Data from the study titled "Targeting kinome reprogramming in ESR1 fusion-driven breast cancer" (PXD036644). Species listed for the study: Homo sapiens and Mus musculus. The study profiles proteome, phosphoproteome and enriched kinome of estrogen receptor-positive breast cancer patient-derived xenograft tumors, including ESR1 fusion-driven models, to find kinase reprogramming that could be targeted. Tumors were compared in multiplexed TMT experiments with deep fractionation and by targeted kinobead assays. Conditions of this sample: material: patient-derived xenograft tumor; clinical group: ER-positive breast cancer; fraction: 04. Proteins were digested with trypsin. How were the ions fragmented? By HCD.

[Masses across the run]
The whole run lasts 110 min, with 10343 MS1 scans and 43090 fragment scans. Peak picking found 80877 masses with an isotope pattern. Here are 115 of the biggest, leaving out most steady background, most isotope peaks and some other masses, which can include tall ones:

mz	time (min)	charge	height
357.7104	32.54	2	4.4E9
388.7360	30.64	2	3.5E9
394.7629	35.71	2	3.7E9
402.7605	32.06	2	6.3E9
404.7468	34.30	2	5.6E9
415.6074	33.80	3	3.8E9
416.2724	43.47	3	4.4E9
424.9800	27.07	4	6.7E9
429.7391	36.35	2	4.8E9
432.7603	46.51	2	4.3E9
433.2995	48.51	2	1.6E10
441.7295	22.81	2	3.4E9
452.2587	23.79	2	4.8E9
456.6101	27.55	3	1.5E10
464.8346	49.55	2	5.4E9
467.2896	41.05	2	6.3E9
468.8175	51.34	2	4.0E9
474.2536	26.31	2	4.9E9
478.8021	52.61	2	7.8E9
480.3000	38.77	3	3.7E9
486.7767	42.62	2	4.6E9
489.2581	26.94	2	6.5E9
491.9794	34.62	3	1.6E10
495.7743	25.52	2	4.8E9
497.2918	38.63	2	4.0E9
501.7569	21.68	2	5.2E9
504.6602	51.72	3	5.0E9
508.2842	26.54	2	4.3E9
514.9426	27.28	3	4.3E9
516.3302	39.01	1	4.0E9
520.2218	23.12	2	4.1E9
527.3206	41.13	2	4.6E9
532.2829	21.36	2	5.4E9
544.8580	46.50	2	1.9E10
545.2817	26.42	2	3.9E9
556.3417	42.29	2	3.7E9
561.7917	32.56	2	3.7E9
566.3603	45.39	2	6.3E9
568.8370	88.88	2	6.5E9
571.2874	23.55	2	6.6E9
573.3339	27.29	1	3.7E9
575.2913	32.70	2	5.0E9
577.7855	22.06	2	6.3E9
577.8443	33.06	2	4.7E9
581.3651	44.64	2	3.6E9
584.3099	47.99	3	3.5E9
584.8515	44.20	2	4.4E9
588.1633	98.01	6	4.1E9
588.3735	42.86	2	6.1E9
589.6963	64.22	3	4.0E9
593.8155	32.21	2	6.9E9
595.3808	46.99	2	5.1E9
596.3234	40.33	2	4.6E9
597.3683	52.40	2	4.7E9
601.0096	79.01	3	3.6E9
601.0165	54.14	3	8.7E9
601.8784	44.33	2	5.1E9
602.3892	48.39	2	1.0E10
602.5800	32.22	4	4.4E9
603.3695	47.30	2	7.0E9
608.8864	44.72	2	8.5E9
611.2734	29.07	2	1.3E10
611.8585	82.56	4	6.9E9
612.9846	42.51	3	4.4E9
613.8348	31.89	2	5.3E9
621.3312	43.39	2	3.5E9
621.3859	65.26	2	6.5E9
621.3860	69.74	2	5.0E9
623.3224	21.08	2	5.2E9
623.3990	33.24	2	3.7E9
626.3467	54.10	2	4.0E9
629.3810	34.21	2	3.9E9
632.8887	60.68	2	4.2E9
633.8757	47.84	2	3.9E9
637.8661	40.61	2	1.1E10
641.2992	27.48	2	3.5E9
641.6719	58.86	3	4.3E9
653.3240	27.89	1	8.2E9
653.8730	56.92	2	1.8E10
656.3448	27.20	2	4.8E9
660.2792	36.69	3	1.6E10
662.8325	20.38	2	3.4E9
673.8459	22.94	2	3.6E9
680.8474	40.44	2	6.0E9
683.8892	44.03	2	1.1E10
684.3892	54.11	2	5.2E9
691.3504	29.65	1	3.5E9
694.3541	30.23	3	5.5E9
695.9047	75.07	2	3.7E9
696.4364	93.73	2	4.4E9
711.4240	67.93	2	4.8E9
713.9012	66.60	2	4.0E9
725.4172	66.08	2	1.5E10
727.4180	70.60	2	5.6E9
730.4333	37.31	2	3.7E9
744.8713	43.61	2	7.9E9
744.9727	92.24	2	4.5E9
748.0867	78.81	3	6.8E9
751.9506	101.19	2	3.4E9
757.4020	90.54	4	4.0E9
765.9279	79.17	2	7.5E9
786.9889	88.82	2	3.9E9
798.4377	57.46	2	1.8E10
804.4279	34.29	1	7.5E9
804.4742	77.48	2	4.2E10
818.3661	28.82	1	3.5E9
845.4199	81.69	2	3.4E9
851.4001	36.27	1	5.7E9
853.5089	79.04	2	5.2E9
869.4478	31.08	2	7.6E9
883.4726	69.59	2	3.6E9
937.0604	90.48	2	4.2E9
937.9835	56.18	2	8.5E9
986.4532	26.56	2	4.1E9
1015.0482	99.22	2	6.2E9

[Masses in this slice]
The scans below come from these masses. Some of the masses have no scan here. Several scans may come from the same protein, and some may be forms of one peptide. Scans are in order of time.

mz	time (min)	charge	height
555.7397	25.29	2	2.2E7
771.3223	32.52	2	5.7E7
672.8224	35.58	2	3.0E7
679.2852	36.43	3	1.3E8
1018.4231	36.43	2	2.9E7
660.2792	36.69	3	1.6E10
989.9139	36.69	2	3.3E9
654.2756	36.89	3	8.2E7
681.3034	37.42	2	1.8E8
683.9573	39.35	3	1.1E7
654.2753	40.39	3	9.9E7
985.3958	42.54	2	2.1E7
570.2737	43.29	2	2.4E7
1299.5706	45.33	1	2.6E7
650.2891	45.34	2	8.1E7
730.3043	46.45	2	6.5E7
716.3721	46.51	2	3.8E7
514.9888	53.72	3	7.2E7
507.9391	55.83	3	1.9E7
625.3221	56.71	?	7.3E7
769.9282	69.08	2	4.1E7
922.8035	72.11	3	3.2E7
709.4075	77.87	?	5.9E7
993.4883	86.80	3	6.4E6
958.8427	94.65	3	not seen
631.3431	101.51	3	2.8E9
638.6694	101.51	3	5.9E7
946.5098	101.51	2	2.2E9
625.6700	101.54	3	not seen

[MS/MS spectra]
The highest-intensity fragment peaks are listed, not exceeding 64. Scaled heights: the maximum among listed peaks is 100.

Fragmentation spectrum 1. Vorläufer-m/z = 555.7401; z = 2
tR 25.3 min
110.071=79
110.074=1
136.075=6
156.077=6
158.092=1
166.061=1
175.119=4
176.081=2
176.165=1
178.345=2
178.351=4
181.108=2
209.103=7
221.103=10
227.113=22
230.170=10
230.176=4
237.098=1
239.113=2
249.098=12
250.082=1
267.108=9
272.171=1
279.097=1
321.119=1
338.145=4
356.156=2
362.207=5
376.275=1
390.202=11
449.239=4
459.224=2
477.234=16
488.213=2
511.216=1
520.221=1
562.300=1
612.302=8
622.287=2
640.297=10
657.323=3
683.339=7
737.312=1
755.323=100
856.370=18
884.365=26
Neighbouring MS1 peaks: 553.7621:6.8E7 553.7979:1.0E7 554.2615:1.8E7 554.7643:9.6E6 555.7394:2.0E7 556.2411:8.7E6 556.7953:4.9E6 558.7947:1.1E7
Peak assignments: 755.32 = b4; 110.07 = H immonium; 884.37 = b5; 227.11 = y2; 856.37 = a5; 477.23 = b2; 249.10 = int EH-H2O; 390.20 = b1; 640.30 = b3; 230.17 = whole tag; 267.11 = int EH; 612.30 = a3; 209.10 = y2-H2O; 136.08 = Y immonium; 362.21 = a1; 338.15 = y3-H2O; 449.24 = a2; 356.16 = y3; 459.22 = b2-H2O; 239.11 = int EH-CO; 622.29 = b3-H2O; 737.31 = b4-H2O; 511.22 = b6++; 279.10 = int YD
Proposed sequence: [TMT6plex]-C[Carbamidomethyl]SYDEHA
How sure: 99%
From: Albumin (Alb, P07724, Mus musculus)

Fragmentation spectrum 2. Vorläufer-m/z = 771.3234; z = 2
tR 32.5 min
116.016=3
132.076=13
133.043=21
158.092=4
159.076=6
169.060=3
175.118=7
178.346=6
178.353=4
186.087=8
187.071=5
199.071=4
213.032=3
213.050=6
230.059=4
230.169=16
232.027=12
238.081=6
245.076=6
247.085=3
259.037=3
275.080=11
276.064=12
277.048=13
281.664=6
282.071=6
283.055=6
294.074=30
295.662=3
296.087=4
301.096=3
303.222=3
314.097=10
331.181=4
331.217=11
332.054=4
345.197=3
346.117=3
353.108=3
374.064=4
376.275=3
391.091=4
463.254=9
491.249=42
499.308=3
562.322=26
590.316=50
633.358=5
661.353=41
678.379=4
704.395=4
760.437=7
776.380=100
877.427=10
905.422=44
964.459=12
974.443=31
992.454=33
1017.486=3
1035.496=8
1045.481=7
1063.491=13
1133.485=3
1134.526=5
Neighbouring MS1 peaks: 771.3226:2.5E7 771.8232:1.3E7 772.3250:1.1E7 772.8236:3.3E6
Peak assignments: 776.38 = b5; 590.32 = b3; 905.42 = b6; 491.25 = b2; 661.35 = b4; 992.45 = b7; 974.44 = b7-H2O; 294.07 = y2; 562.32 = a3; 133.04 = C(cam) immonium; 230.17 = whole tag; 1063.49 = b8; 964.46 = a7; 276.06 = y2-H2O; 331.22 = b1; 275.08 = int NC[Carbamidomethyl]; 877.43 = a6; 463.25 = a2; 1035.50 = a8; 186.09 = int AN; 1045.48 = b8-H2O; 245.08 = int DE; 159.08 = int SA; 187.07 = int AD; 1134.53 = b9; 633.36 = a4; 391.09 = y3-NH3; 158.09 = int AN-CO; 303.22 = a1; 346.12 = int ANC[Carbamidomethyl]; 247.09 = int NC[Carbamidomethyl]-CO
Proposed sequence: [TMT6plex]-TC[Carbamidomethyl]VADESAANC[Carbamidomethyl]D
How sure: 99%
From: Albumin (Alb, P07724, Mus musculus)

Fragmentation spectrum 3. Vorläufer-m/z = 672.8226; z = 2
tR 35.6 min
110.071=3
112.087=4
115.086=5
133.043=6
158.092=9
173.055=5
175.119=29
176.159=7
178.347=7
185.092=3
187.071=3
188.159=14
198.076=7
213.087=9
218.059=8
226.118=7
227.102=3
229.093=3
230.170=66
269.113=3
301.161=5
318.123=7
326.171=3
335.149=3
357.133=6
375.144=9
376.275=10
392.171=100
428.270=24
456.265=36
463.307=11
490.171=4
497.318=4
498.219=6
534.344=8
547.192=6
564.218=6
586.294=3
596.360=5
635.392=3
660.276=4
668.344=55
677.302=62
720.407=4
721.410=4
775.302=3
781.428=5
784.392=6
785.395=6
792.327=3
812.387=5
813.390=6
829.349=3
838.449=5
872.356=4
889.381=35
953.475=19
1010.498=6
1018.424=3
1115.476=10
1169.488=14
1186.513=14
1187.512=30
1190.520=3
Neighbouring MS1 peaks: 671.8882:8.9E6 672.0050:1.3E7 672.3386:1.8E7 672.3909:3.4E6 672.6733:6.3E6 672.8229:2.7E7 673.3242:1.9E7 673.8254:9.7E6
Peak assignments: 392.17 = y3; 230.17 = whole tag; 677.30 = y6; 668.34 = b4; 456.27 = b2; 889.38 = y8; 175.12 = y1; 428.27 = a2; 953.48 = b7; 213.09 = int PD; 158.09 = y1-NH3; 375.14 = y3-NH3; 218.06 = int GC[Carbamidomethyl]; 318.12 = y2-NH3; 547.19 = y5-NH3; 498.22 = int PDIGD; 1010.50 = b8; 564.22 = y5; 133.04 = C(cam) immonium; 173.06 = int GD; 838.45 = b6; 781.43 = b5; 490.17 = y4-NH3; 872.36 = y8-NH3; 112.09 = R-NH3 immonium; 660.28 = y6-NH3; 326.17 = int PDI; 227.10 = int EP; 185.09 = int PD-CO; 335.15 = y2; 1018.42 = y9; 792.33 = y7; 775.30 = y7-NH3
Proposed sequence: [TMT6plex]-PEPDIGDGC[Carbamidomethyl]R
How sure: 99%
From: Putative envelope protein (env, G4V4Z0, Mus musculus)

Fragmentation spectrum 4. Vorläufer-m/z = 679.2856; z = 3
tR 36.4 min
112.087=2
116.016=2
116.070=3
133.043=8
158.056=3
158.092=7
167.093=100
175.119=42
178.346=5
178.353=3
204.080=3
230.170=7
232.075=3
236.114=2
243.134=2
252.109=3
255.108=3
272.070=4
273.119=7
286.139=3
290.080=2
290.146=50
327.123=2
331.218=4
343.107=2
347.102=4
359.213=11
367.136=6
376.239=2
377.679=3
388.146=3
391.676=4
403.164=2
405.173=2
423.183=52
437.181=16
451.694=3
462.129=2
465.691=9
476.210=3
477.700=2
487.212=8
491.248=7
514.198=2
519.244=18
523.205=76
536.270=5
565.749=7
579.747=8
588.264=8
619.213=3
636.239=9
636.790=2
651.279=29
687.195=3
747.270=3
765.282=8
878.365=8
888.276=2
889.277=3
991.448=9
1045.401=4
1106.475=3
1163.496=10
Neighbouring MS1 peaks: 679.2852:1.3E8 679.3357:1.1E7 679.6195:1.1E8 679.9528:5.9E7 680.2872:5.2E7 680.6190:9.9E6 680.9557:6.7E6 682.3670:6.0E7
Peak assignments: 523.21 = b6++; 290.15 = y2; 175.12 = y1; 651.28 = a3; 519.24 = b2; 437.18 = b4++; 359.21 = b1; 1163.50 = y10; 991.45 = y8; 636.24 = y5; 465.69 = b5++; 878.37 = y7; 765.28 = y6; 579.75 = b7++; 133.04 = C(cam) immonium; 491.25 = a2; 158.09 = y1-NH3; 273.12 = y2-NH3; 230.17 = whole tag; 367.14 = int H[Carbamidomethyl]GD; 272.07 = int EC[Carbamidomethyl]-H2O; 331.22 = a1; 347.10 = int C[Carbamidomethyl]AD; 1045.40 = b6; 286.14 = int GDL; 252.11 = int H[Carbamidomethyl]G; 619.21 = y5-NH3; 1106.48 = y9; 204.08 = int C[Carbamidomethyl]A-CO; 476.21 = y4; 232.08 = int C[Carbamidomethyl]A; 388.15 = y3-NH3; 747.27 = y6-H2O; 112.09 = R-NH3 immonium; 405.17 = y3; 290.08 = int EC[Carbamidomethyl]; 243.13 = int LE; 514.20 = b6-H2O++; 462.13 = int C[Carbamidomethyl]ADD; 403.16 = int LEC[Carbamidomethyl]
Proposed sequence: [TMT6plex]-EC[Carbamidomethyl]C[Carbamidomethyl]H[Carbamidomethyl]GDLLEC[Carbamidomethyl]ADDR
How sure: 90%
From: Albumin (Alb, P07724, Mus musculus)

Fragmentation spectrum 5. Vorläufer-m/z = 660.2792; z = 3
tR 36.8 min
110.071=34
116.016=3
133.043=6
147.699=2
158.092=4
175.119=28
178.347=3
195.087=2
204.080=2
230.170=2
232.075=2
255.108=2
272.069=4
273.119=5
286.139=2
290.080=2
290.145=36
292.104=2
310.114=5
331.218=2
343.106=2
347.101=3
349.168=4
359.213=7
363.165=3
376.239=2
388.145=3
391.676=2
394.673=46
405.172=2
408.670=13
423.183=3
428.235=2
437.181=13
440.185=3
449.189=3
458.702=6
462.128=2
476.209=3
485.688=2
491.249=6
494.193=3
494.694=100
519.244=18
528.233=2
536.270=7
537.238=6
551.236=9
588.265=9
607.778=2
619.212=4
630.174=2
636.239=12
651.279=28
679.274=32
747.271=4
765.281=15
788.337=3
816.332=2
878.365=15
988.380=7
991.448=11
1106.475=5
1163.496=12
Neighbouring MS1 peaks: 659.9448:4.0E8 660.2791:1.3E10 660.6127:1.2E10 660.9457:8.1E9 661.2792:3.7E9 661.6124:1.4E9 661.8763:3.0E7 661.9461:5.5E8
Relative to scan 4, this peptide measures about 57.02 Da lighter. Recurring here: scan 4's y3, y4, y5, y6, y7, y8, y9 and y10. Shifted by that mass, divided by the ion's charge: scan 4's b4++ to 408.67, b5++ to 437.18, b6 to 988.38, b6++ to 494.69, b7++ to 551.24.
Peak assignments: 494.69 = b6++; 290.15 = y2; 110.07 = H immonium; 679.27 = b3; 651.28 = a3; 175.12 = y1; 519.24 = b2; 765.28 = y6; 878.37 = y7; 408.67 = b4++; 437.18 = b5++; 636.24 = y5; 1163.50 = y10; 991.45 = y8; 551.24 = b7++; 359.21 = b1; 988.38 = b6; 491.25 = a2; 133.04 = C(cam) immonium; 1106.48 = y9; 273.12 = y2-NH3; 310.11 = y5-NH3++; 158.09 = y1-NH3; 747.27 = y6-H2O; 272.07 = int EC[Carbamidomethyl]-H2O; 619.21 = y5-NH3; 347.10 = int C[Carbamidomethyl]AD; 476.21 = y4; 788.34 = a4; 388.15 = y3-NH3; 230.17 = whole tag; 204.08 = int C[Carbamidomethyl]A-CO; 290.08 = int EC[Carbamidomethyl]; 405.17 = y3; 286.14 = int GDL; 816.33 = b4; 485.69 = b6-H2O++; 232.08 = int C[Carbamidomethyl]A; 195.09 = int HG; 462.13 = int C[Carbamidomethyl]ADD; 607.78 = b8++; 331.22 = a1
Proposed sequence: [TMT6plex]-EC[Carbamidomethyl]C[Carbamidomethyl]HGDLLEC[Carbamidomethyl]ADDR
How sure: 99%
From: Albumin (Alb, P07724, Mus musculus)

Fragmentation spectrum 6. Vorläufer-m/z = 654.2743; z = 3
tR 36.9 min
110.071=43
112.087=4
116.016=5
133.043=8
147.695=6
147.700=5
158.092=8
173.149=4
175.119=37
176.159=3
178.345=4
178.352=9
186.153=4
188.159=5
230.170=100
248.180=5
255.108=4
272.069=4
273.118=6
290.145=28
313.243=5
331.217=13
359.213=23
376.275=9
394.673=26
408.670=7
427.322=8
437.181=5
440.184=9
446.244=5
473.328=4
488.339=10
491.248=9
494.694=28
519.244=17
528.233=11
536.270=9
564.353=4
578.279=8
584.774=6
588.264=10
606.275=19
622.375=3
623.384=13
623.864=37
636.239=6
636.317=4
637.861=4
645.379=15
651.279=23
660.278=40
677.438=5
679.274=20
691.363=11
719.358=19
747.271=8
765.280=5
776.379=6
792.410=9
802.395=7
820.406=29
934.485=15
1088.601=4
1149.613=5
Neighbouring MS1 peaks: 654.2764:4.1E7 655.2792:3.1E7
Compared with scan 5, the neutral mass is about 18.01 Da lighter. The peaks in common include that scan's b2, b3, b4++, b5++, y1, y2, y5 and y6.
Peak assignments: 230.17 = whole tag; 110.07 = H immonium; 175.12 = y1; 290.15 = y2; 359.21 = b1; 651.28 = a3; 679.27 = b3; 519.24 = b2; 331.22 = a1; 491.25 = a2; 133.04 = C(cam) immonium; 158.09 = y1-NH3; 747.27 = y6-H2O; 408.67 = b4++; 636.24 = y5; 273.12 = y2-NH3; 437.18 = b5++; 765.28 = y6; 112.09 = R-NH3 immonium
Proposed sequence: [TMT6plex]-EC[Carbamidomethyl]C[Carbamidomethyl]HGD[Dehydrated]LLEC[Carbamidomethyl]ADDR
How sure: 65%
Close rivals: [TMT6plex]-EC[Carbamidomethyl]C[Carbamidomethyl]HGDLLE[Dehydrated]C[Carbamidomethyl]ADDR (10%); [TMT6plex]-EC[Carbamidomethyl]C[Carbamidomethyl]HGDLLEC[Carbamidomethyl]AD[Dehydrated]DR (5%)
Localization is not certain.
From: Albumin (Alb, P07724, Mus musculus)

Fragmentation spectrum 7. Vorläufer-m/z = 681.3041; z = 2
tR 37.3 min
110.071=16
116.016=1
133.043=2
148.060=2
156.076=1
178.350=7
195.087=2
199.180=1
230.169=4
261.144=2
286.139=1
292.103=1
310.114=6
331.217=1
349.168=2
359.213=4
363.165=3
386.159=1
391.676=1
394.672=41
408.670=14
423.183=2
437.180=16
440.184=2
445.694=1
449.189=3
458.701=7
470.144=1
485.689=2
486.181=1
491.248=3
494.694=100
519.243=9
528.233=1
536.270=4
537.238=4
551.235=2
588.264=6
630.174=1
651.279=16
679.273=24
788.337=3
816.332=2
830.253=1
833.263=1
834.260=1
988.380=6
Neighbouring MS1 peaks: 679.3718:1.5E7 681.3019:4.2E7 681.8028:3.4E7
Compared with scan 5, this peptide measures about 617.22 Da lighter. Recurring here: that scan's b2, b3, b4, b4++, b5++, b6, b6++ and b7++. Moved by the same mass: that scan's y6 to 148.06 (y1 here), y7 to 261.14 (y2 here).
Peak assignments: 494.69 = b6++; 679.27 = b3; 110.07 = H immonium; 437.18 = b5++; 651.28 = a3; 408.67 = b4++; 519.24 = b2; 310.11 = int HGD; 988.38 = b6; 359.21 = b1; 230.17 = whole tag; 788.34 = a4; 491.25 = a2; 551.24 = b7++; 816.33 = b4; 485.69 = b6-H2O++; 261.14 = y2; 148.06 = y1; 133.04 = C(cam) immonium; 195.09 = int HG; 286.14 = int GDL; 331.22 = a1; 470.14 = int C[Carbamidomethyl]HGD
Proposed sequence: [TMT6plex]-EC[Carbamidomethyl]C[Carbamidomethyl]HGDLLE
How sure: 99%
From: Albumin (Alb, P07724, Mus musculus)

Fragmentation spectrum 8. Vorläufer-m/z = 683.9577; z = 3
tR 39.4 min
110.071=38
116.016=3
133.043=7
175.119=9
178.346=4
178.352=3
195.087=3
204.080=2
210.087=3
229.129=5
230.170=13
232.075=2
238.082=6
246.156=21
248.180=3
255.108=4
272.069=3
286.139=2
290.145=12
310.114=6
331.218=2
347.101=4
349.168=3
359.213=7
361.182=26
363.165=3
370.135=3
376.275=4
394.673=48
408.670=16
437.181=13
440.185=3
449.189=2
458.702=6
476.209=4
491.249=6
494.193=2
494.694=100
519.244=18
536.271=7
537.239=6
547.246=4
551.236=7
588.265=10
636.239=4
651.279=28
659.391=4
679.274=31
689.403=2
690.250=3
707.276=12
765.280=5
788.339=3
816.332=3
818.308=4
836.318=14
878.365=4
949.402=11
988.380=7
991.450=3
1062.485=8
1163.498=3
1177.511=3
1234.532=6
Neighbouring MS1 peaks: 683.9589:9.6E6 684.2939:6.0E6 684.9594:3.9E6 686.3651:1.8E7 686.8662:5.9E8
Against scan 4, this peptide measures about 14.02 Da heavier. The peaks in common include that scan's b1 and b2. Moved by the same mass: that scan's y10 to 1177.51.
Peak assignments: 494.69 = b6++; 110.07 = H immonium; 679.27 = b3; 651.28 = a3; 361.18 = y3; 246.16 = y2; 519.24 = b2; 408.67 = b4++; 836.32 = y7; 437.18 = b5++; 230.17 = whole tag; 707.28 = y6; 949.40 = y8; 1062.49 = y9; 359.21 = b1; 551.24 = b7++; 133.04 = C(cam) immonium; 988.38 = b6; 1234.53 = y11; 491.25 = a2; 310.11 = int HGD; 229.13 = y2-NH3; 476.21 = y4; 547.25 = y5; 818.31 = y7-H2O; 347.10 = int C[Carbamidomethyl]AD; 1177.51 = y10; 816.33 = b4; 195.09 = int HG; 690.25 = y6-NH3; 788.34 = a4; 204.08 = int C[Carbamidomethyl]A-CO; 331.22 = a1; 232.08 = int C[Carbamidomethyl]A; 286.14 = int GDL
Proposed sequence: [TMT6plex]-EC[Carbamidomethyl]C[Carbamidomethyl]HGDLLEC[Carbamidomethyl]ADDRA
How sure: 99%
From: Albumin (Alb, P07724, Mus musculus)

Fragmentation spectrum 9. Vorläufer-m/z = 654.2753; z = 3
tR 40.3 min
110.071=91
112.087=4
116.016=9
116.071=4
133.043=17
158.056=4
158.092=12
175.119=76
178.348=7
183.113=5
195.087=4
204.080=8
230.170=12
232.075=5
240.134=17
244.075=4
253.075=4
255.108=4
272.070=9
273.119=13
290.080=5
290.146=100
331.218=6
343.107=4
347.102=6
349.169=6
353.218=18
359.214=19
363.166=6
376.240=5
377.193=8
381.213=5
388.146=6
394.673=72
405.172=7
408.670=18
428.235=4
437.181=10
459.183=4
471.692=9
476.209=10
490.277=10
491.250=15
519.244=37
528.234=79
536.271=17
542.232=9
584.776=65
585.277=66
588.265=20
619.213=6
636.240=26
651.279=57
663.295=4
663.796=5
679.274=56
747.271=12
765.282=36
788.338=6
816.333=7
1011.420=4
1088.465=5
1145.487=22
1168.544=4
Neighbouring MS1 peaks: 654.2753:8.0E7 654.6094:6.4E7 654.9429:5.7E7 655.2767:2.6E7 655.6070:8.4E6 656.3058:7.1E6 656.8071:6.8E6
Compared with scan 5, the neutral mass is about 18.01 Da lighter. Shared peaks include scan 5's b4++, b5++, y1, y2, y3, y4, y5 and y6. Moved by the same mass, divided by the ion's charge: that scan's b7++ to 542.23, y9 to 1088.47, y10 to 1145.49.
Peak assignments: 290.15 = y2; 110.07 = H immonium; 175.12 = y1; 651.28 = a3; 679.27 = b3; 519.24 = b2; 765.28 = y6; 636.24 = y5; 1145.49 = y10; 359.21 = b1; 408.67 = b4++; 133.04 = C(cam) immonium; 491.25 = a2; 273.12 = y2-NH3; 230.17 = whole tag; 747.27 = y6-H2O; 158.09 = y1-NH3; 437.18 = b5++; 476.21 = y4; 542.23 = b7++; 272.07 = int EC[Carbamidomethyl]-H2O; 204.08 = int C[Carbamidomethyl]A-CO; 405.17 = y3; 816.33 = b4; 347.10 = int C[Carbamidomethyl]AD; 619.21 = y5-NH3; 788.34 = a4; 331.22 = a1; 388.15 = y3-NH3; 232.08 = int C[Carbamidomethyl]A; 1088.47 = y9; 663.80 = b9++ iso1; 381.21 = int GD[Dehydrated]LL; 290.08 = int EC[Carbamidomethyl]; 112.09 = R-NH3 immonium; 459.18 = y4-NH3; 663.30 = b9++; 195.09 = int HG
Proposed sequence: [TMT6plex]-EC[Carbamidomethyl]C[Carbamidomethyl]HGD[Dehydrated]LLEC[Carbamidomethyl]ADDR
How sure: 85%
From: Albumin (Alb, P07724, Mus musculus)

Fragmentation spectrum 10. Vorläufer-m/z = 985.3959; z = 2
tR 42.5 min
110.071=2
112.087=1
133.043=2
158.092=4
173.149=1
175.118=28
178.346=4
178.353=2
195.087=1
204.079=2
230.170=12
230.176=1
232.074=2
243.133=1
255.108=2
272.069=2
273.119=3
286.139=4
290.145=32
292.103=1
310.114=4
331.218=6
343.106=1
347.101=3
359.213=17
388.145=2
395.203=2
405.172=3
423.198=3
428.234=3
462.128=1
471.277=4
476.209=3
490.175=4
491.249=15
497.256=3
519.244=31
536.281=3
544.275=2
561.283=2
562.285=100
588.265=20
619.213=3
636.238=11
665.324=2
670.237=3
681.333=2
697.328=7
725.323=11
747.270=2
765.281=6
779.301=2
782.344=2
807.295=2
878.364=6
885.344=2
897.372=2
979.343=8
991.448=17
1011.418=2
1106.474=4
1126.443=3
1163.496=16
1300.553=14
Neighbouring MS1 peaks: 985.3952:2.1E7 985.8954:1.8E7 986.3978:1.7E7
Relative to scan 5, the neutral mass is about 9.04 Da lighter. The peaks in common include that scan's y3, y4, y5, y6, y7, y8, y9 and y10. Moved by the same mass: that scan's b3 to 670.24, b4 to 807.30, b6 to 979.34.
Peak assignments: 290.15 = y2; 519.24 = b2; 175.12 = y1; 991.45 = y8; 359.21 = b1; 1163.50 = y10; 491.25 = a2; 1300.55 = y11; 230.17 = whole tag; 636.24 = y5; 979.34 = b6; 878.36 = y7; 331.22 = a1; 765.28 = y6; 310.11 = int HGD; 1106.47 = y9; 158.09 = y1-NH3; 286.14 = int GDL; 273.12 = y2-NH3; 405.17 = y3; 423.20 = int HGDL; 670.24 = b3; 619.21 = y5-NH3; 476.21 = y4; 347.10 = int C[Carbamidomethyl]AD; 779.30 = a4; 388.15 = y3-NH3; 232.07 = int C[Carbamidomethyl]A; 807.30 = b4; 133.04 = C(cam) immonium; 110.07 = H immonium; 747.27 = y6-H2O; 204.08 = int C[Carbamidomethyl]A-CO; 462.13 = int C[Carbamidomethyl]ADD; 112.09 = R-NH3 immonium; 243.13 = int LE; 195.09 = int HG
Proposed sequence: [TMT6plex]-EC[Carbamidomethyl]C[Trioxidation]HGDLLEC[Carbamidomethyl]ADDR
How sure: 90%
From: Albumin (Alb, P07724, Mus musculus)

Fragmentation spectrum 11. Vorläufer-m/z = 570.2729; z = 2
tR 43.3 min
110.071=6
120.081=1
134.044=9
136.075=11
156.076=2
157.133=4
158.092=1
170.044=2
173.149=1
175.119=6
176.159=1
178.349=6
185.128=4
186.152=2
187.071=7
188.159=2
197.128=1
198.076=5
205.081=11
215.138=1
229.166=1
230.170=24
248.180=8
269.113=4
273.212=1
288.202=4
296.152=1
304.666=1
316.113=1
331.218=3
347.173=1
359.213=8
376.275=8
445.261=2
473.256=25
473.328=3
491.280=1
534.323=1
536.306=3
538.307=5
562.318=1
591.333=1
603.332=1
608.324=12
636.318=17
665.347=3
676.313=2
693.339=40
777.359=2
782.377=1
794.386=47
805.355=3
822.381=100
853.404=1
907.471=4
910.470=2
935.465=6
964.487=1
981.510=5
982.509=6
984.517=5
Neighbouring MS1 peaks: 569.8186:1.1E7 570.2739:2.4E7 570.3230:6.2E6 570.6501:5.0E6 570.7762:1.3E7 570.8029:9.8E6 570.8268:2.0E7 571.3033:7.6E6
Peak assignments: 822.38 = b5; 794.39 = a5; 693.34 = b4; 473.26 = b2; 230.17 = whole tag; 636.32 = b3; 608.32 = a3; 136.08 = Y immonium; 205.08 = y2; 134.04 = y1; 359.21 = b1; 187.07 = y2-H2O; 935.47 = b6; 157.13 = int LA-CO; 907.47 = a6; 185.13 = int LA; 805.36 = b5-NH3; 331.22 = a1; 665.35 = a4; 445.26 = a2; 676.31 = b4-NH3
Proposed sequence: [TMT6plex]-ENYGELAD
How sure: 99%
From: Albumin (Alb, P07724, Mus musculus)

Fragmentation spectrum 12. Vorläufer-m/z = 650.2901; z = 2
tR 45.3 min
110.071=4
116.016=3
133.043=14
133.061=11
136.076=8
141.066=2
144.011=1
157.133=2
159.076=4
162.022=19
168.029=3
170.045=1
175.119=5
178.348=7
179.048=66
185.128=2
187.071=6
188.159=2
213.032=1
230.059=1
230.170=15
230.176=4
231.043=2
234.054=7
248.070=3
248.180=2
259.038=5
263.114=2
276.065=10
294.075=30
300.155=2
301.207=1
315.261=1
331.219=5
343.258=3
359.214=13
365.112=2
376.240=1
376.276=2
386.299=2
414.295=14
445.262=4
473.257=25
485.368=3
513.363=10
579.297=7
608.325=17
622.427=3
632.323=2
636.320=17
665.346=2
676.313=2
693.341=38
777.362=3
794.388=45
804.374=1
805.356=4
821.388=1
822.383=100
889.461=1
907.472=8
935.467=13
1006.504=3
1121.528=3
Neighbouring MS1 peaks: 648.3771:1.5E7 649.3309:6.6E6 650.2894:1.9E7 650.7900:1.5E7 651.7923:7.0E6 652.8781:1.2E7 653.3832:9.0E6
Against scan 11, this peptide measures about 160.03 Da heavier. Recurring here: scan 11's b1, b2, b3, b4, b5 and b6. Shifted by that mass: that scan's y1 to 294.08 (y2 here), y2 to 365.11 (y3 here).
Peak assignments: 822.38 = b5; 179.05 = y1; 794.39 = a5; 693.34 = b4; 294.08 = y2; 473.26 = b2; 608.33 = a3; 636.32 = b3; 230.17 = whole tag; 133.04 = C(cam) immonium; 935.47 = b6; 359.21 = b1; 276.07 = y2-H2O; 907.47 = a6; 136.08 = Y immonium; 187.07 = int GE; 331.22 = a1; 445.26 = a2; 805.36 = b5-NH3; 159.08 = int GE-CO; 1121.53 = b8; 1006.50 = b7; 665.35 = a4; 300.16 = int GEL; 185.13 = int LA; 676.31 = b4-NH3; 157.13 = int LA-CO; 365.11 = y3; 804.37 = b5-H2O
Proposed sequence: [TMT6plex]-ENYGELADC[Carbamidomethyl]
How sure: 99%
From: Albumin (Alb, P07724, Mus musculus)

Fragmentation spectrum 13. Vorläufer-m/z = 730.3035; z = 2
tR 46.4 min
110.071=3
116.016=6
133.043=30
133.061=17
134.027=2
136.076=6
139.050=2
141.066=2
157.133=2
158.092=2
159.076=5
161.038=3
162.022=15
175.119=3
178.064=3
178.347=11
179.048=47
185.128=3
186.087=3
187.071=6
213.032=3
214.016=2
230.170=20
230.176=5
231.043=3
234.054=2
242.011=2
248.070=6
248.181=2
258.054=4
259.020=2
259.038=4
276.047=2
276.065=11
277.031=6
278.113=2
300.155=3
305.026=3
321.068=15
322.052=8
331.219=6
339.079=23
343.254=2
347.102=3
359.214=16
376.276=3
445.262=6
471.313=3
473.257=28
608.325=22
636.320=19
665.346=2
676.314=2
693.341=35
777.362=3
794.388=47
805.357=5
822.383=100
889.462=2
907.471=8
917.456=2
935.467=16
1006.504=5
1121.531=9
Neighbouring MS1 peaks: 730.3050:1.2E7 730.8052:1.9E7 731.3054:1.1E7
Relative to scan 12, this peptide measures about 160.03 Da heavier. The peaks in common include scan 12's b2, b3, b4, b5, b6, b7, b8 and y1.
Peak assignments: 822.38 = b5; 179.05 = y1; 794.39 = a5; 693.34 = b4; 133.04 = C(cam) immonium; 473.26 = b2; 339.08 = y2; 608.33 = a3; 230.17 = whole tag; 636.32 = b3; 935.47 = b6; 359.21 = b1; 321.07 = y2-H2O; 276.07 = int DC[Carbamidomethyl]; 1121.53 = b8; 907.47 = a6; 187.07 = int GE; 331.22 = a1; 445.26 = a2; 136.08 = Y immonium; 248.07 = int DC[Carbamidomethyl]-CO; 159.08 = int GE-CO; 805.36 = b5-NH3; 1006.50 = b7; 300.16 = int GEL; 161.04 = y1-H2O; 185.13 = int LA; 347.10 = int ADC[Carbamidomethyl]; 676.31 = b4-NH3; 665.35 = a4; 157.13 = int LA-CO; 278.11 = int NY; 917.46 = b6-H2O
Proposed sequence: [TMT6plex]-ENYGELADC[Carbamidomethyl]C[Carbamidomethyl]
How sure: 99%
From: Albumin (Alb, P07724, Mus musculus)

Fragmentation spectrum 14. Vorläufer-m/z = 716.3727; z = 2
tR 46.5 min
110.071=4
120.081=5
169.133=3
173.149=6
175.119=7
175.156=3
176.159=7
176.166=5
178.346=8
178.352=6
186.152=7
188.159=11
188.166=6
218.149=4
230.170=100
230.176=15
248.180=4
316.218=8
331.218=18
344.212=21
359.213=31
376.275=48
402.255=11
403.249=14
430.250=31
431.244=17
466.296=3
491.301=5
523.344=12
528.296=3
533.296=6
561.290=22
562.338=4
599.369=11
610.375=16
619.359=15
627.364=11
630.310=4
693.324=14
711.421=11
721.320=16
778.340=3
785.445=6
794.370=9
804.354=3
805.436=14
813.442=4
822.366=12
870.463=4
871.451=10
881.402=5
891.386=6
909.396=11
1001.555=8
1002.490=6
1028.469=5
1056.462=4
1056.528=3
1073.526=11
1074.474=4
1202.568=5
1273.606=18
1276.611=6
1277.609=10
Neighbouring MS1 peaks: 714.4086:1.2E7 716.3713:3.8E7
Peak assignments: 230.17 = whole tag; 376.28 = y1; 430.25 = b2; 359.21 = b1; 561.29 = b3; 331.22 = a1; 721.32 = b4; 610.38 = y3; 693.32 = a4; 523.34 = y2; 822.37 = b5; 711.42 = y4; 1073.53 = y7; 909.40 = b6; 402.26 = a2; 871.45 = y5; 794.37 = a5; 533.30 = a3; 1002.49 = y6; 891.39 = b6-H2O; 881.40 = a6; 1028.47 = a7; 120.08 = F immonium; 1056.46 = b7; 804.35 = b5-H2O
Proposed sequence: [TMT6plex]-EAMC[Carbamidomethyl]TSFK[TMT6plex]
How sure: 99%
From: Albumin (Alb, P07724, Mus musculus)

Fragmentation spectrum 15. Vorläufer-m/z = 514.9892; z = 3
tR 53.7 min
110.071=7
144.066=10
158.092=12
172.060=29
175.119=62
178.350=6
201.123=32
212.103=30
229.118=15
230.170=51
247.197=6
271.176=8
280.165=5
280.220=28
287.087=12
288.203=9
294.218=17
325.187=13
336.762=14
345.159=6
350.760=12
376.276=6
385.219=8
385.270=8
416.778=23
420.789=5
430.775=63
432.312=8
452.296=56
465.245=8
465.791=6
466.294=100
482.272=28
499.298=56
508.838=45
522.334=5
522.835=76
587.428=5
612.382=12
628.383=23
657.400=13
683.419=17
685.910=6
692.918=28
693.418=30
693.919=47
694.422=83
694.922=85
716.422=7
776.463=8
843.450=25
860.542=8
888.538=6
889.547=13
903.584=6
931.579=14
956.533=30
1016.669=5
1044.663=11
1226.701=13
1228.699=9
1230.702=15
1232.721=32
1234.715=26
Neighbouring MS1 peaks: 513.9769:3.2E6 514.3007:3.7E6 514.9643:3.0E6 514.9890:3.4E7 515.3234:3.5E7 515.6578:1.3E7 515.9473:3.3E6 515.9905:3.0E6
Peak assignments: 466.29 = b4++; 522.84 = b5++; 430.78 = b3++; 175.12 = y1; 499.30 = y4; 230.17 = whole tag; 956.53 = y8; 212.10 = int PN; 482.27 = y4-NH3; 843.45 = y7; 628.38 = b7++; 683.42 = y6; 294.22 = b1++; 931.58 = b4; 325.19 = int IPN; 158.09 = y1-NH3; 350.76 = b2++; 612.38 = y5; 1044.66 = b5; 288.20 = y2; 385.22 = y3-NH3; 271.18 = y2-NH3; 860.54 = b3; 345.16 = int LC[Carbamidomethyl]A; 903.58 = a4; 587.43 = b1; 1016.67 = a5
Proposed sequence: [TMT6plex]-K[TMT6plex]LC[Carbamidomethyl]AIPNLR
How sure: 99%
From: Albumin (Alb, P07724, Mus musculus)

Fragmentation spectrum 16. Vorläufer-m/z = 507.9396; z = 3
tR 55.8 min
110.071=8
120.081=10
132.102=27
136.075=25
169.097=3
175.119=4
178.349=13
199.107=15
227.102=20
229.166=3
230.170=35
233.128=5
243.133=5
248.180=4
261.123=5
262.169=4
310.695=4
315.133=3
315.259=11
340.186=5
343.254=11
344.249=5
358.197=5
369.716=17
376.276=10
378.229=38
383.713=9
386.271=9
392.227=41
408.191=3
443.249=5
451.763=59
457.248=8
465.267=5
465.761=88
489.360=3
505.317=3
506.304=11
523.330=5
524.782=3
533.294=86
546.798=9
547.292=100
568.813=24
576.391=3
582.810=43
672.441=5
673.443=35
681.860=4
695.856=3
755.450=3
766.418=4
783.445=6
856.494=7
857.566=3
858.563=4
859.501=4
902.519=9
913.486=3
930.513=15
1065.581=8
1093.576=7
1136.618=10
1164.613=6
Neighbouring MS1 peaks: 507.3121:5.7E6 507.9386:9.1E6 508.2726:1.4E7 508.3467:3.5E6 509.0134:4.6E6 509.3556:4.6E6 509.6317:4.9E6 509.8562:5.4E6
Peak assignments: 547.29 = b6++; 465.76 = b5++; 582.81 = b7++; 392.23 = b4++; 230.17 = whole tag; 132.10 = y1; 136.08 = Y immonium; 227.10 = int PE; 930.51 = b5; 199.11 = int PE-CO; 506.30 = b2-NH3; 1136.62 = a7; 120.08 = F immonium; 902.52 = a5; 383.71 = b4-NH3++; 386.27 = b1; 1065.58 = a6; 110.07 = H immonium; 457.25 = b5-NH3++; 1093.58 = b6; 783.45 = b4; 1164.61 = b7; 261.12 = int PY; 358.20 = y3; 340.19 = y3-H2O; 523.33 = b2; 243.13 = y2-H2O; 233.13 = int PY-CO; 262.17 = b2++; 766.42 = b4-NH3; 310.70 = b3++; 913.49 = b5-NH3; 408.19 = int PYF; 755.45 = a4; 505.32 = b2-H2O; 695.86 = b9++; 169.10 = int AP
Proposed sequence: [TMT6plex]-RHPYFYAPEL
How sure: 99%
From: Albumin (Alb, P07724, Mus musculus)

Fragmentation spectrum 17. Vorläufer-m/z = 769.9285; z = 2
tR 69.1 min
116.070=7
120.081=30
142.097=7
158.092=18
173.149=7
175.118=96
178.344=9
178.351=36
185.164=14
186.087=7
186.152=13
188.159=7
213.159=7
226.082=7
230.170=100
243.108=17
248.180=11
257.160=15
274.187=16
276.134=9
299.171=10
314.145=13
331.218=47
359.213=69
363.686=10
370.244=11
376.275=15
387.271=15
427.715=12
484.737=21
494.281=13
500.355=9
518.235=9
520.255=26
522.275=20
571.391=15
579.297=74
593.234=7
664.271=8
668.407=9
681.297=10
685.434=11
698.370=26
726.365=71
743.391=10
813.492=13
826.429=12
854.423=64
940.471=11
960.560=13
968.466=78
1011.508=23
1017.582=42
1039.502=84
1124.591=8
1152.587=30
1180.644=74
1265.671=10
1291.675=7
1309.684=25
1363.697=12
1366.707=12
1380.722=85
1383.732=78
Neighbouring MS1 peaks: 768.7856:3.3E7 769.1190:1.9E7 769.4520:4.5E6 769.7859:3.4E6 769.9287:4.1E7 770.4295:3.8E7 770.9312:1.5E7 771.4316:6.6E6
Peak assignments: 230.17 = whole tag; 175.12 = y1; 1039.50 = b7; 968.47 = b6; 1180.64 = y10; 579.30 = b3; 726.37 = b4; 359.21 = b1; 854.42 = b5; 331.22 = a1; 1017.58 = y9; 120.08 = F immonium; 1152.59 = b8; 698.37 = a4; 1011.51 = a7; 522.28 = b2; 158.09 = y1-NH3; 243.11 = int QN; 274.19 = y2; 571.39 = y5; 387.27 = y3; 257.16 = y2-NH3; 185.16 = int LV-CO; 314.15 = int QNA; 960.56 = y8; 813.49 = y7; 494.28 = a2; 826.43 = a5; 685.43 = y6; 370.24 = y3-NH3; 940.47 = a6; 1265.67 = b9; 299.17 = int NAI; 276.13 = int FQ; 500.36 = y4; 668.41 = y6-NH3; 1124.59 = a8; 186.09 = int NA; 213.16 = int LV
Proposed sequence: [TMT6plex]-EYGFQNAILVR
How sure: 50%
Close rivals: [TMT6plex]-EYGFQNALIVR (50%)
Mass alone cannot separate the I and L versions.
From: Albumin (Alb, P07724, Mus musculus)

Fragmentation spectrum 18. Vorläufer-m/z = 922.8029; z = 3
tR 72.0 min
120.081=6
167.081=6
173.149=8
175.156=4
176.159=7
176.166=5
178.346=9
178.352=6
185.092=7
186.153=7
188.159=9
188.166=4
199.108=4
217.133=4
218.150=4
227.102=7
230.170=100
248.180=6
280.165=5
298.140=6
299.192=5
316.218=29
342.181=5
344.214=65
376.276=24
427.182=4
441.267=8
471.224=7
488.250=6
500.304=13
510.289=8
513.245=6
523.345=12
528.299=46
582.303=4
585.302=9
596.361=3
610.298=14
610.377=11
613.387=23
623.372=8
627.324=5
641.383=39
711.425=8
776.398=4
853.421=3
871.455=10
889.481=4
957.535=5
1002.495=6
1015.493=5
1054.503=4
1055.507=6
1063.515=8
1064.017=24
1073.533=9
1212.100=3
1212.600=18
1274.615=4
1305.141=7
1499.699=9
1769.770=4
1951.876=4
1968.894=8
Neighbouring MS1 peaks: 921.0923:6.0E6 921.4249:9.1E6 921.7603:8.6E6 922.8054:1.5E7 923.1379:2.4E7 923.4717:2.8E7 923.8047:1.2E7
Relative to scan 14, this peptide measures about 1334.66 Da heavier. Shared peaks include that scan's y1, y2, y3, y4, y5, y6 and y7.
Peak assignments: 230.17 = whole tag; 344.21 = b1; 528.30 = b3; 641.38 = b4; 316.22 = a1; 376.28 = y1; 613.39 = a4; 500.30 = a3; 523.35 = y2; 610.38 = y3; 871.46 = y5; 1499.70 = y11; 1073.53 = y7; 711.43 = y4; 510.29 = b3-H2O; 1063.52 = y16++; 441.27 = b2; 623.37 = b4-H2O; 471.22 = int PPFE; 227.10 = int PE; 185.09 = int PS; 1002.50 = y6; 120.08 = F immonium; 298.14 = int PEA; 167.08 = int PS-H2O; 627.32 = int PPFER; 342.18 = int PPF; 427.18 = int PEAE; 1054.50 = y16-H2O++; 199.11 = int PE-CO; 1212.10 = y19++
Proposed sequence: [TMT6plex]-NPSLPPFERPEAEAMC[Carbamidomethyl]TSFK[TMT6plex]
How sure: 99%
From: Albumin (Alb, P07724, Mus musculus)

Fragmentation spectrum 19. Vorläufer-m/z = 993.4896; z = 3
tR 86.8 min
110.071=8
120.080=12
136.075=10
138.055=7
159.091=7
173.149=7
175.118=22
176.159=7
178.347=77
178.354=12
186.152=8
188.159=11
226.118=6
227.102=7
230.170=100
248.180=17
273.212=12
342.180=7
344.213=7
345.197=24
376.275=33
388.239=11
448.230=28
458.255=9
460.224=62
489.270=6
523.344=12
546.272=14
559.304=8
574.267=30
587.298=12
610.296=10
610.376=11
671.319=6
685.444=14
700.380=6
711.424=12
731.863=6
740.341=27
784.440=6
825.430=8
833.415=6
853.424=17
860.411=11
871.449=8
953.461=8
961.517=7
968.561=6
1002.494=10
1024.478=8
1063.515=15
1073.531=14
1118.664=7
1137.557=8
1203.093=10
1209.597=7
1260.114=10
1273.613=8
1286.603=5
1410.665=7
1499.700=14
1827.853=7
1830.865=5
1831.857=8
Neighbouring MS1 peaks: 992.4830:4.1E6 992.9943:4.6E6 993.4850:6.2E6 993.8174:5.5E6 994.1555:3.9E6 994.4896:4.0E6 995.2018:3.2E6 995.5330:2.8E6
Relative to scan 18, this peptide measures about 212.06 Da heavier. The peaks in common include that scan's y2, y3, y4, y5, y6, y7, y11 and y16++. Shifted by that mass: scan 18's b4 to 853.42 (b6 here).
Peak assignments: 230.17 = whole tag; 460.22 = b2; 376.28 = y1; 574.27 = b3; 740.34 = b5; 345.20 = b1; 853.42 = b6; 1063.52 = y16++; 1073.53 = y7; 1499.70 = y11; 546.27 = a3; 120.08 = F immonium; 523.34 = y2; 711.42 = y4; 610.38 = y3; 1260.11 = y20++; 1002.49 = y6; 1203.09 = y19++; 871.45 = y5; 953.46 = b15++; 1273.61 = y9; 825.43 = a6; 342.18 = int PPF; 227.10 = int PE; 671.32 = b4; 731.86 = b11-NH3++
Proposed sequence: [TMT6plex]-DDNPS[Dehydrated]LPPFERPEAEAMC[Carbamidomethyl]TSFK[TMT6plex]
How sure: 90%
From: Albumin (Alb, P07724, Mus musculus)

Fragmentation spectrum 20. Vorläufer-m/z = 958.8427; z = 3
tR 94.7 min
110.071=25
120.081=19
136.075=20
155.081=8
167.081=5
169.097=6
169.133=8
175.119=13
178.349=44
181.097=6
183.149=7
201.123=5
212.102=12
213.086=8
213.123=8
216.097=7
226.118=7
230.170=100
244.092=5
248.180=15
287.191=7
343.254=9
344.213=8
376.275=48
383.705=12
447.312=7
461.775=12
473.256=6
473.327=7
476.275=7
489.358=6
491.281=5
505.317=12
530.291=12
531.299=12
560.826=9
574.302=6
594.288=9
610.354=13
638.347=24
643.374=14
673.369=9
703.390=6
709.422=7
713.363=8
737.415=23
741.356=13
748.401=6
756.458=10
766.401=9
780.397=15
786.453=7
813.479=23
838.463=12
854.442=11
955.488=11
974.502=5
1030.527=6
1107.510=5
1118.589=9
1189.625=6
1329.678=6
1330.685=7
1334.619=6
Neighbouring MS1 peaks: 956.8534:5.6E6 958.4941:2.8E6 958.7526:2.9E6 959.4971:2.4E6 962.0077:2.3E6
Peak assignments: 230.17 = whole tag; 376.28 = y1; 110.07 = H immonium; 813.48 = b5; 136.08 = Y immonium; 643.37 = b3; 531.30 = b2 iso1; 505.32 = y2; 530.29 = b2; 756.46 = b4; 560.83 = b8++; 1118.59 = y8; 344.21 = b1; 1330.69 = y10 iso1; 1329.68 = y10; 748.40 = y4
Proposed sequence: [TMT6plex]-NWLLGHLGM[Oxidation]YLPNEAGLQDEK[TMT6plex] as its M+2 isotope
How sure: 95%
From: Ultra-long-chain fatty acid omega-hydroxylase (CYP4F22, Q6NT55, Homo sapiens)

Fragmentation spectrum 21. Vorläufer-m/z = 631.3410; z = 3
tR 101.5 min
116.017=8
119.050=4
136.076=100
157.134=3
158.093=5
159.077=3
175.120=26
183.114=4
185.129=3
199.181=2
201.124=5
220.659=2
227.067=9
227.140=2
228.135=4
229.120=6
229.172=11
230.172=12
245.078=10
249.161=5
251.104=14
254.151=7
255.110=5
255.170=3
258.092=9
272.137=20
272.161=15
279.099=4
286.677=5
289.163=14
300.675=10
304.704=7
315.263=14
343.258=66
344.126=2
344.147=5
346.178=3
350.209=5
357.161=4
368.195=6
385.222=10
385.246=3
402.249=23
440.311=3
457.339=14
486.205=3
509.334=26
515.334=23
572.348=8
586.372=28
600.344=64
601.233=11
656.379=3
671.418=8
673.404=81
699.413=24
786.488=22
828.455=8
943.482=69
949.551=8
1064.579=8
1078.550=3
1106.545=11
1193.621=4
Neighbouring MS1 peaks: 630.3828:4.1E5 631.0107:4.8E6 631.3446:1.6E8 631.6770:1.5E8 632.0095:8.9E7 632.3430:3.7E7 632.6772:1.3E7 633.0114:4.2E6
Peak assignments: 136.08 = Y immonium; 673.40 = y6; 943.48 = b6; 343.26 = b1; 600.34 = b3; 586.37 = y5; 175.12 = y1; 699.41 = b4; 402.25 = y3; 515.33 = y4; 786.49 = y7; 272.14 = y2-NH3; 272.16 = int LSA; 251.10 = int DY-CO; 289.16 = y2; 315.26 = a1; 230.17 = whole tag; 601.23 = int PC[Carbamidomethyl]VED; 1106.55 = b7; 385.22 = y3-NH3; 245.08 = int ED; 258.09 = int PC[Carbamidomethyl]; 227.07 = int ED-H2O; 671.42 = a4; 1064.58 = y9; 572.35 = a3; 949.55 = y8; 828.46 = b5; 254.15 = int LSA-H2O; 229.12 = int VE; 344.15 = int VED; 158.09 = y1-NH3; 201.12 = int LS; 279.10 = int DY; 228.14 = int LN; 357.16 = int PC[Carbamidomethyl]V; 183.11 = int LS-H2O; 1193.62 = y10; 1078.55 = a7; 157.13 = int AI-CO; 385.25 = int LSAI; 159.08 = int SA; 440.31 = b2; 185.13 = int AI; 656.38 = y6-NH3; 486.21 = int PC[Carbamidomethyl]VE
Proposed sequence: [TMT6plex]-LPC[Carbamidomethyl]VEDYLSAILNR
How sure: 99%
From: Albumin (Alb, P07724, Mus musculus)

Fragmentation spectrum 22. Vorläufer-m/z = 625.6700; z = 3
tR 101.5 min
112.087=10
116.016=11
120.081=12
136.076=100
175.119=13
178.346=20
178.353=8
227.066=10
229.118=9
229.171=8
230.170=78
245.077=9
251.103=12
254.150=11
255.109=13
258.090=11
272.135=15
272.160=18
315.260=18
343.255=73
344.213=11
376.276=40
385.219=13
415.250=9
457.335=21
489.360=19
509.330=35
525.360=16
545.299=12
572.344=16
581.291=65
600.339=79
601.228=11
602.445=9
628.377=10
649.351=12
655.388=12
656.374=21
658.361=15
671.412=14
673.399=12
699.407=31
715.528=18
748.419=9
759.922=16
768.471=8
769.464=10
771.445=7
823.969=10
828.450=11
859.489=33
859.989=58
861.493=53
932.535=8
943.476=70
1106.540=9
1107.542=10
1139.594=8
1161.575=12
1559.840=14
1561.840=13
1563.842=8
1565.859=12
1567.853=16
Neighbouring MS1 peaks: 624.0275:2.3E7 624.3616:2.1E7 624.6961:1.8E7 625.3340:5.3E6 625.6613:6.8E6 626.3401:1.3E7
Peak assignments: 136.08 = Y immonium; 600.34 = b3; 230.17 = whole tag; 343.26 = b1; 943.48 = b6; 699.41 = b4; 656.37 = y6; 272.16 = int LSA; 315.26 = a1; 572.34 = a3; 272.14 = y2; 671.41 = a4; 175.12 = y1; 385.22 = y3; 255.11 = y2-NH3; 828.45 = b5; 254.15 = int LSA-H2O; 601.23 = int PC[Carbamidomethyl]VED; 112.09 = R-NH3 immonium; 769.46 = y7; 1107.54 = b7 iso1; 1106.54 = b7
Proposed sequence: [TMT6plex]-LPC[Carbamidomethyl]VEDYLSAILN[Ammonia-loss]R
How sure: 40%
From: Albumin (Alb, P07724, Mus musculus), if the peptide is right

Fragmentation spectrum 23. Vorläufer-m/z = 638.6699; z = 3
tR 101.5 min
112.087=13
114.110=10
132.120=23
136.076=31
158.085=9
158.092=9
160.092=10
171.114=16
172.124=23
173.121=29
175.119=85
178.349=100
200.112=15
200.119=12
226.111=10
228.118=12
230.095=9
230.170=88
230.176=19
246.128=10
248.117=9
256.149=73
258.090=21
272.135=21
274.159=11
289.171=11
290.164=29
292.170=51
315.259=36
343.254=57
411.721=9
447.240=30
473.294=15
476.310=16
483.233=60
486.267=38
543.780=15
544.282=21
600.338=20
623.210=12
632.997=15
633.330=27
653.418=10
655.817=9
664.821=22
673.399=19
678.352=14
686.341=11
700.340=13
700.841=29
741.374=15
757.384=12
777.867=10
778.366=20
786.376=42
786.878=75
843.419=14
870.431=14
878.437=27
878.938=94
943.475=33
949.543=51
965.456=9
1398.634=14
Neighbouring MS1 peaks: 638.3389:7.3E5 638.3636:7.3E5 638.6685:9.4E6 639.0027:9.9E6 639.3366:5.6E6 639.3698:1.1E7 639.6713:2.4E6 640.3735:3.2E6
Peak assignments: 230.17 = whole tag; 175.12 = y1; 786.88 = y13++ iso1; 343.25 = b1; 949.54 = y8; 786.38 = y13++; 315.26 = a1; 136.08 = Y immonium; 633.33 = parent-NH3+++ iso1; 272.14 = y2-NH3; 600.34 = b3; 673.40 = y6; 633.00 = parent-NH3+++; 543.78 = y9++; 112.09 = R-NH3 immonium; 623.21 = int PC[Carbamidomethyl]VED[Cation:Na]; 777.87 = y13-NH3++; 965.46 = b6; 158.09 = y1-NH3
Proposed sequence: [TMT6plex]-LPC[Carbamidomethyl]VEDYLSAILNR + a sodium ion in place of a proton (+21.982 Da) (site open)
How sure: 40%
From: Albumin (Alb, P07724, Mus musculus), if the peptide is right

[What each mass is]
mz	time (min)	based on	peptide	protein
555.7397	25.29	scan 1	[TMT6plex]-C[Carbamidomethyl]SYDEHA	Alb
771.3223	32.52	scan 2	[TMT6plex]-TC[Carbamidomethyl]VADESAANC[Carbamidomethyl]D	Alb
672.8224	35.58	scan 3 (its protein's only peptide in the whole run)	[TMT6plex]-PEPDIGDGC[Carbamidomethyl]R	env (rests on one peptide)
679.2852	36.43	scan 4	[TMT6plex]-EC[Carbamidomethyl]C[Carbamidomethyl]H[Carbamidomethyl]GDLLEC[Carbamidomethyl]ADDR	Alb
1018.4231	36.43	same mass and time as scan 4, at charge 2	[TMT6plex]-EC[Carbamidomethyl]C[Carbamidomethyl]H[Carbamidomethyl]GDLLEC[Carbamidomethyl]ADDR	Alb
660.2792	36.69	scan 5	[TMT6plex]-EC[Carbamidomethyl]C[Carbamidomethyl]HGDLLEC[Carbamidomethyl]ADDR	Alb
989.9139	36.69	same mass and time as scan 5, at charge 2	[TMT6plex]-EC[Carbamidomethyl]C[Carbamidomethyl]HGDLLEC[Carbamidomethyl]ADDR	Alb
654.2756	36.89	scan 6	[TMT6plex]-EC[Carbamidomethyl]C[Carbamidomethyl]HGD[Dehydrated]LLEC[Carbamidomethyl]ADDR (site uncertain)	Alb
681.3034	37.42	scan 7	[TMT6plex]-EC[Carbamidomethyl]C[Carbamidomethyl]HGDLLE	Alb
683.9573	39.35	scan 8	[TMT6plex]-EC[Carbamidomethyl]C[Carbamidomethyl]HGDLLEC[Carbamidomethyl]ADDRA	Alb
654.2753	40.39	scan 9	[TMT6plex]-EC[Carbamidomethyl]C[Carbamidomethyl]HGD[Dehydrated]LLEC[Carbamidomethyl]ADDR	Alb
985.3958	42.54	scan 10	[TMT6plex]-EC[Carbamidomethyl]C[Trioxidation]HGDLLEC[Carbamidomethyl]ADDR	Alb
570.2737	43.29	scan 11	[TMT6plex]-ENYGELAD	Alb
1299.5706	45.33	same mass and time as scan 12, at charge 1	[TMT6plex]-ENYGELADC[Carbamidomethyl]	Alb
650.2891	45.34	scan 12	[TMT6plex]-ENYGELADC[Carbamidomethyl]	Alb
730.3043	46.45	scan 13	[TMT6plex]-ENYGELADC[Carbamidomethyl]C[Carbamidomethyl]	Alb
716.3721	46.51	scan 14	[TMT6plex]-EAMC[Carbamidomethyl]TSFK[TMT6plex]	Alb
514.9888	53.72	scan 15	[TMT6plex]-K[TMT6plex]LC[Carbamidomethyl]AIPNLR	Alb
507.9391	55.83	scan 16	[TMT6plex]-RHPYFYAPEL	Alb
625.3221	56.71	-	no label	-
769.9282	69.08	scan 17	[TMT6plex]-EYGFQNAILVR (I or L uncertain)	Alb
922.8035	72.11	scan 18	[TMT6plex]-NPSLPPFERPEAEAMC[Carbamidomethyl]TSFK[TMT6plex]	Alb
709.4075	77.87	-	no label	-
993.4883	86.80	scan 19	[TMT6plex]-DDNPS[Dehydrated]LPPFERPEAEAMC[Carbamidomethyl]TSFK[TMT6plex]	Alb
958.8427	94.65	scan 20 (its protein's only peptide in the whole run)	[TMT6plex]-NWLLGHLGM[Oxidation]YLPNEAGLQDEK[TMT6plex] as its M+2 isotope	CYP4F22 (rests on one peptide)
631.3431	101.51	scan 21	[TMT6plex]-LPC[Carbamidomethyl]VEDYLSAILNR	Alb
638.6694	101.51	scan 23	[TMT6plex]-LPC[Carbamidomethyl]VEDYLSAILNR with a sodium ion in place of a proton (+21.982 Da) (unlocalised) (only a guess)	Alb, if the peptide is right
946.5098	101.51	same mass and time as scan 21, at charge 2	[TMT6plex]-LPC[Carbamidomethyl]VEDYLSAILNR	Alb
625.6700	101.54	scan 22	[TMT6plex]-LPC[Carbamidomethyl]VEDYLSAILN[Ammonia-loss]R (only a guess)	Alb, if the peptide is right

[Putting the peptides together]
- Scans 1, 2, 4, 5, 6, 7, 8, 9, 10, 11, 12, 13, 14, 15, 16, 17, 18, 19 and 21: 15 peptides of Albumin (Alb, P07724, Mus musculus). These scans cover residues 58-64, 76-87, 97-115, 131-152, 169-178, 268-282, 424-434 and 470-483 of its 608 residues. Scans 22 and 23 may belong here too.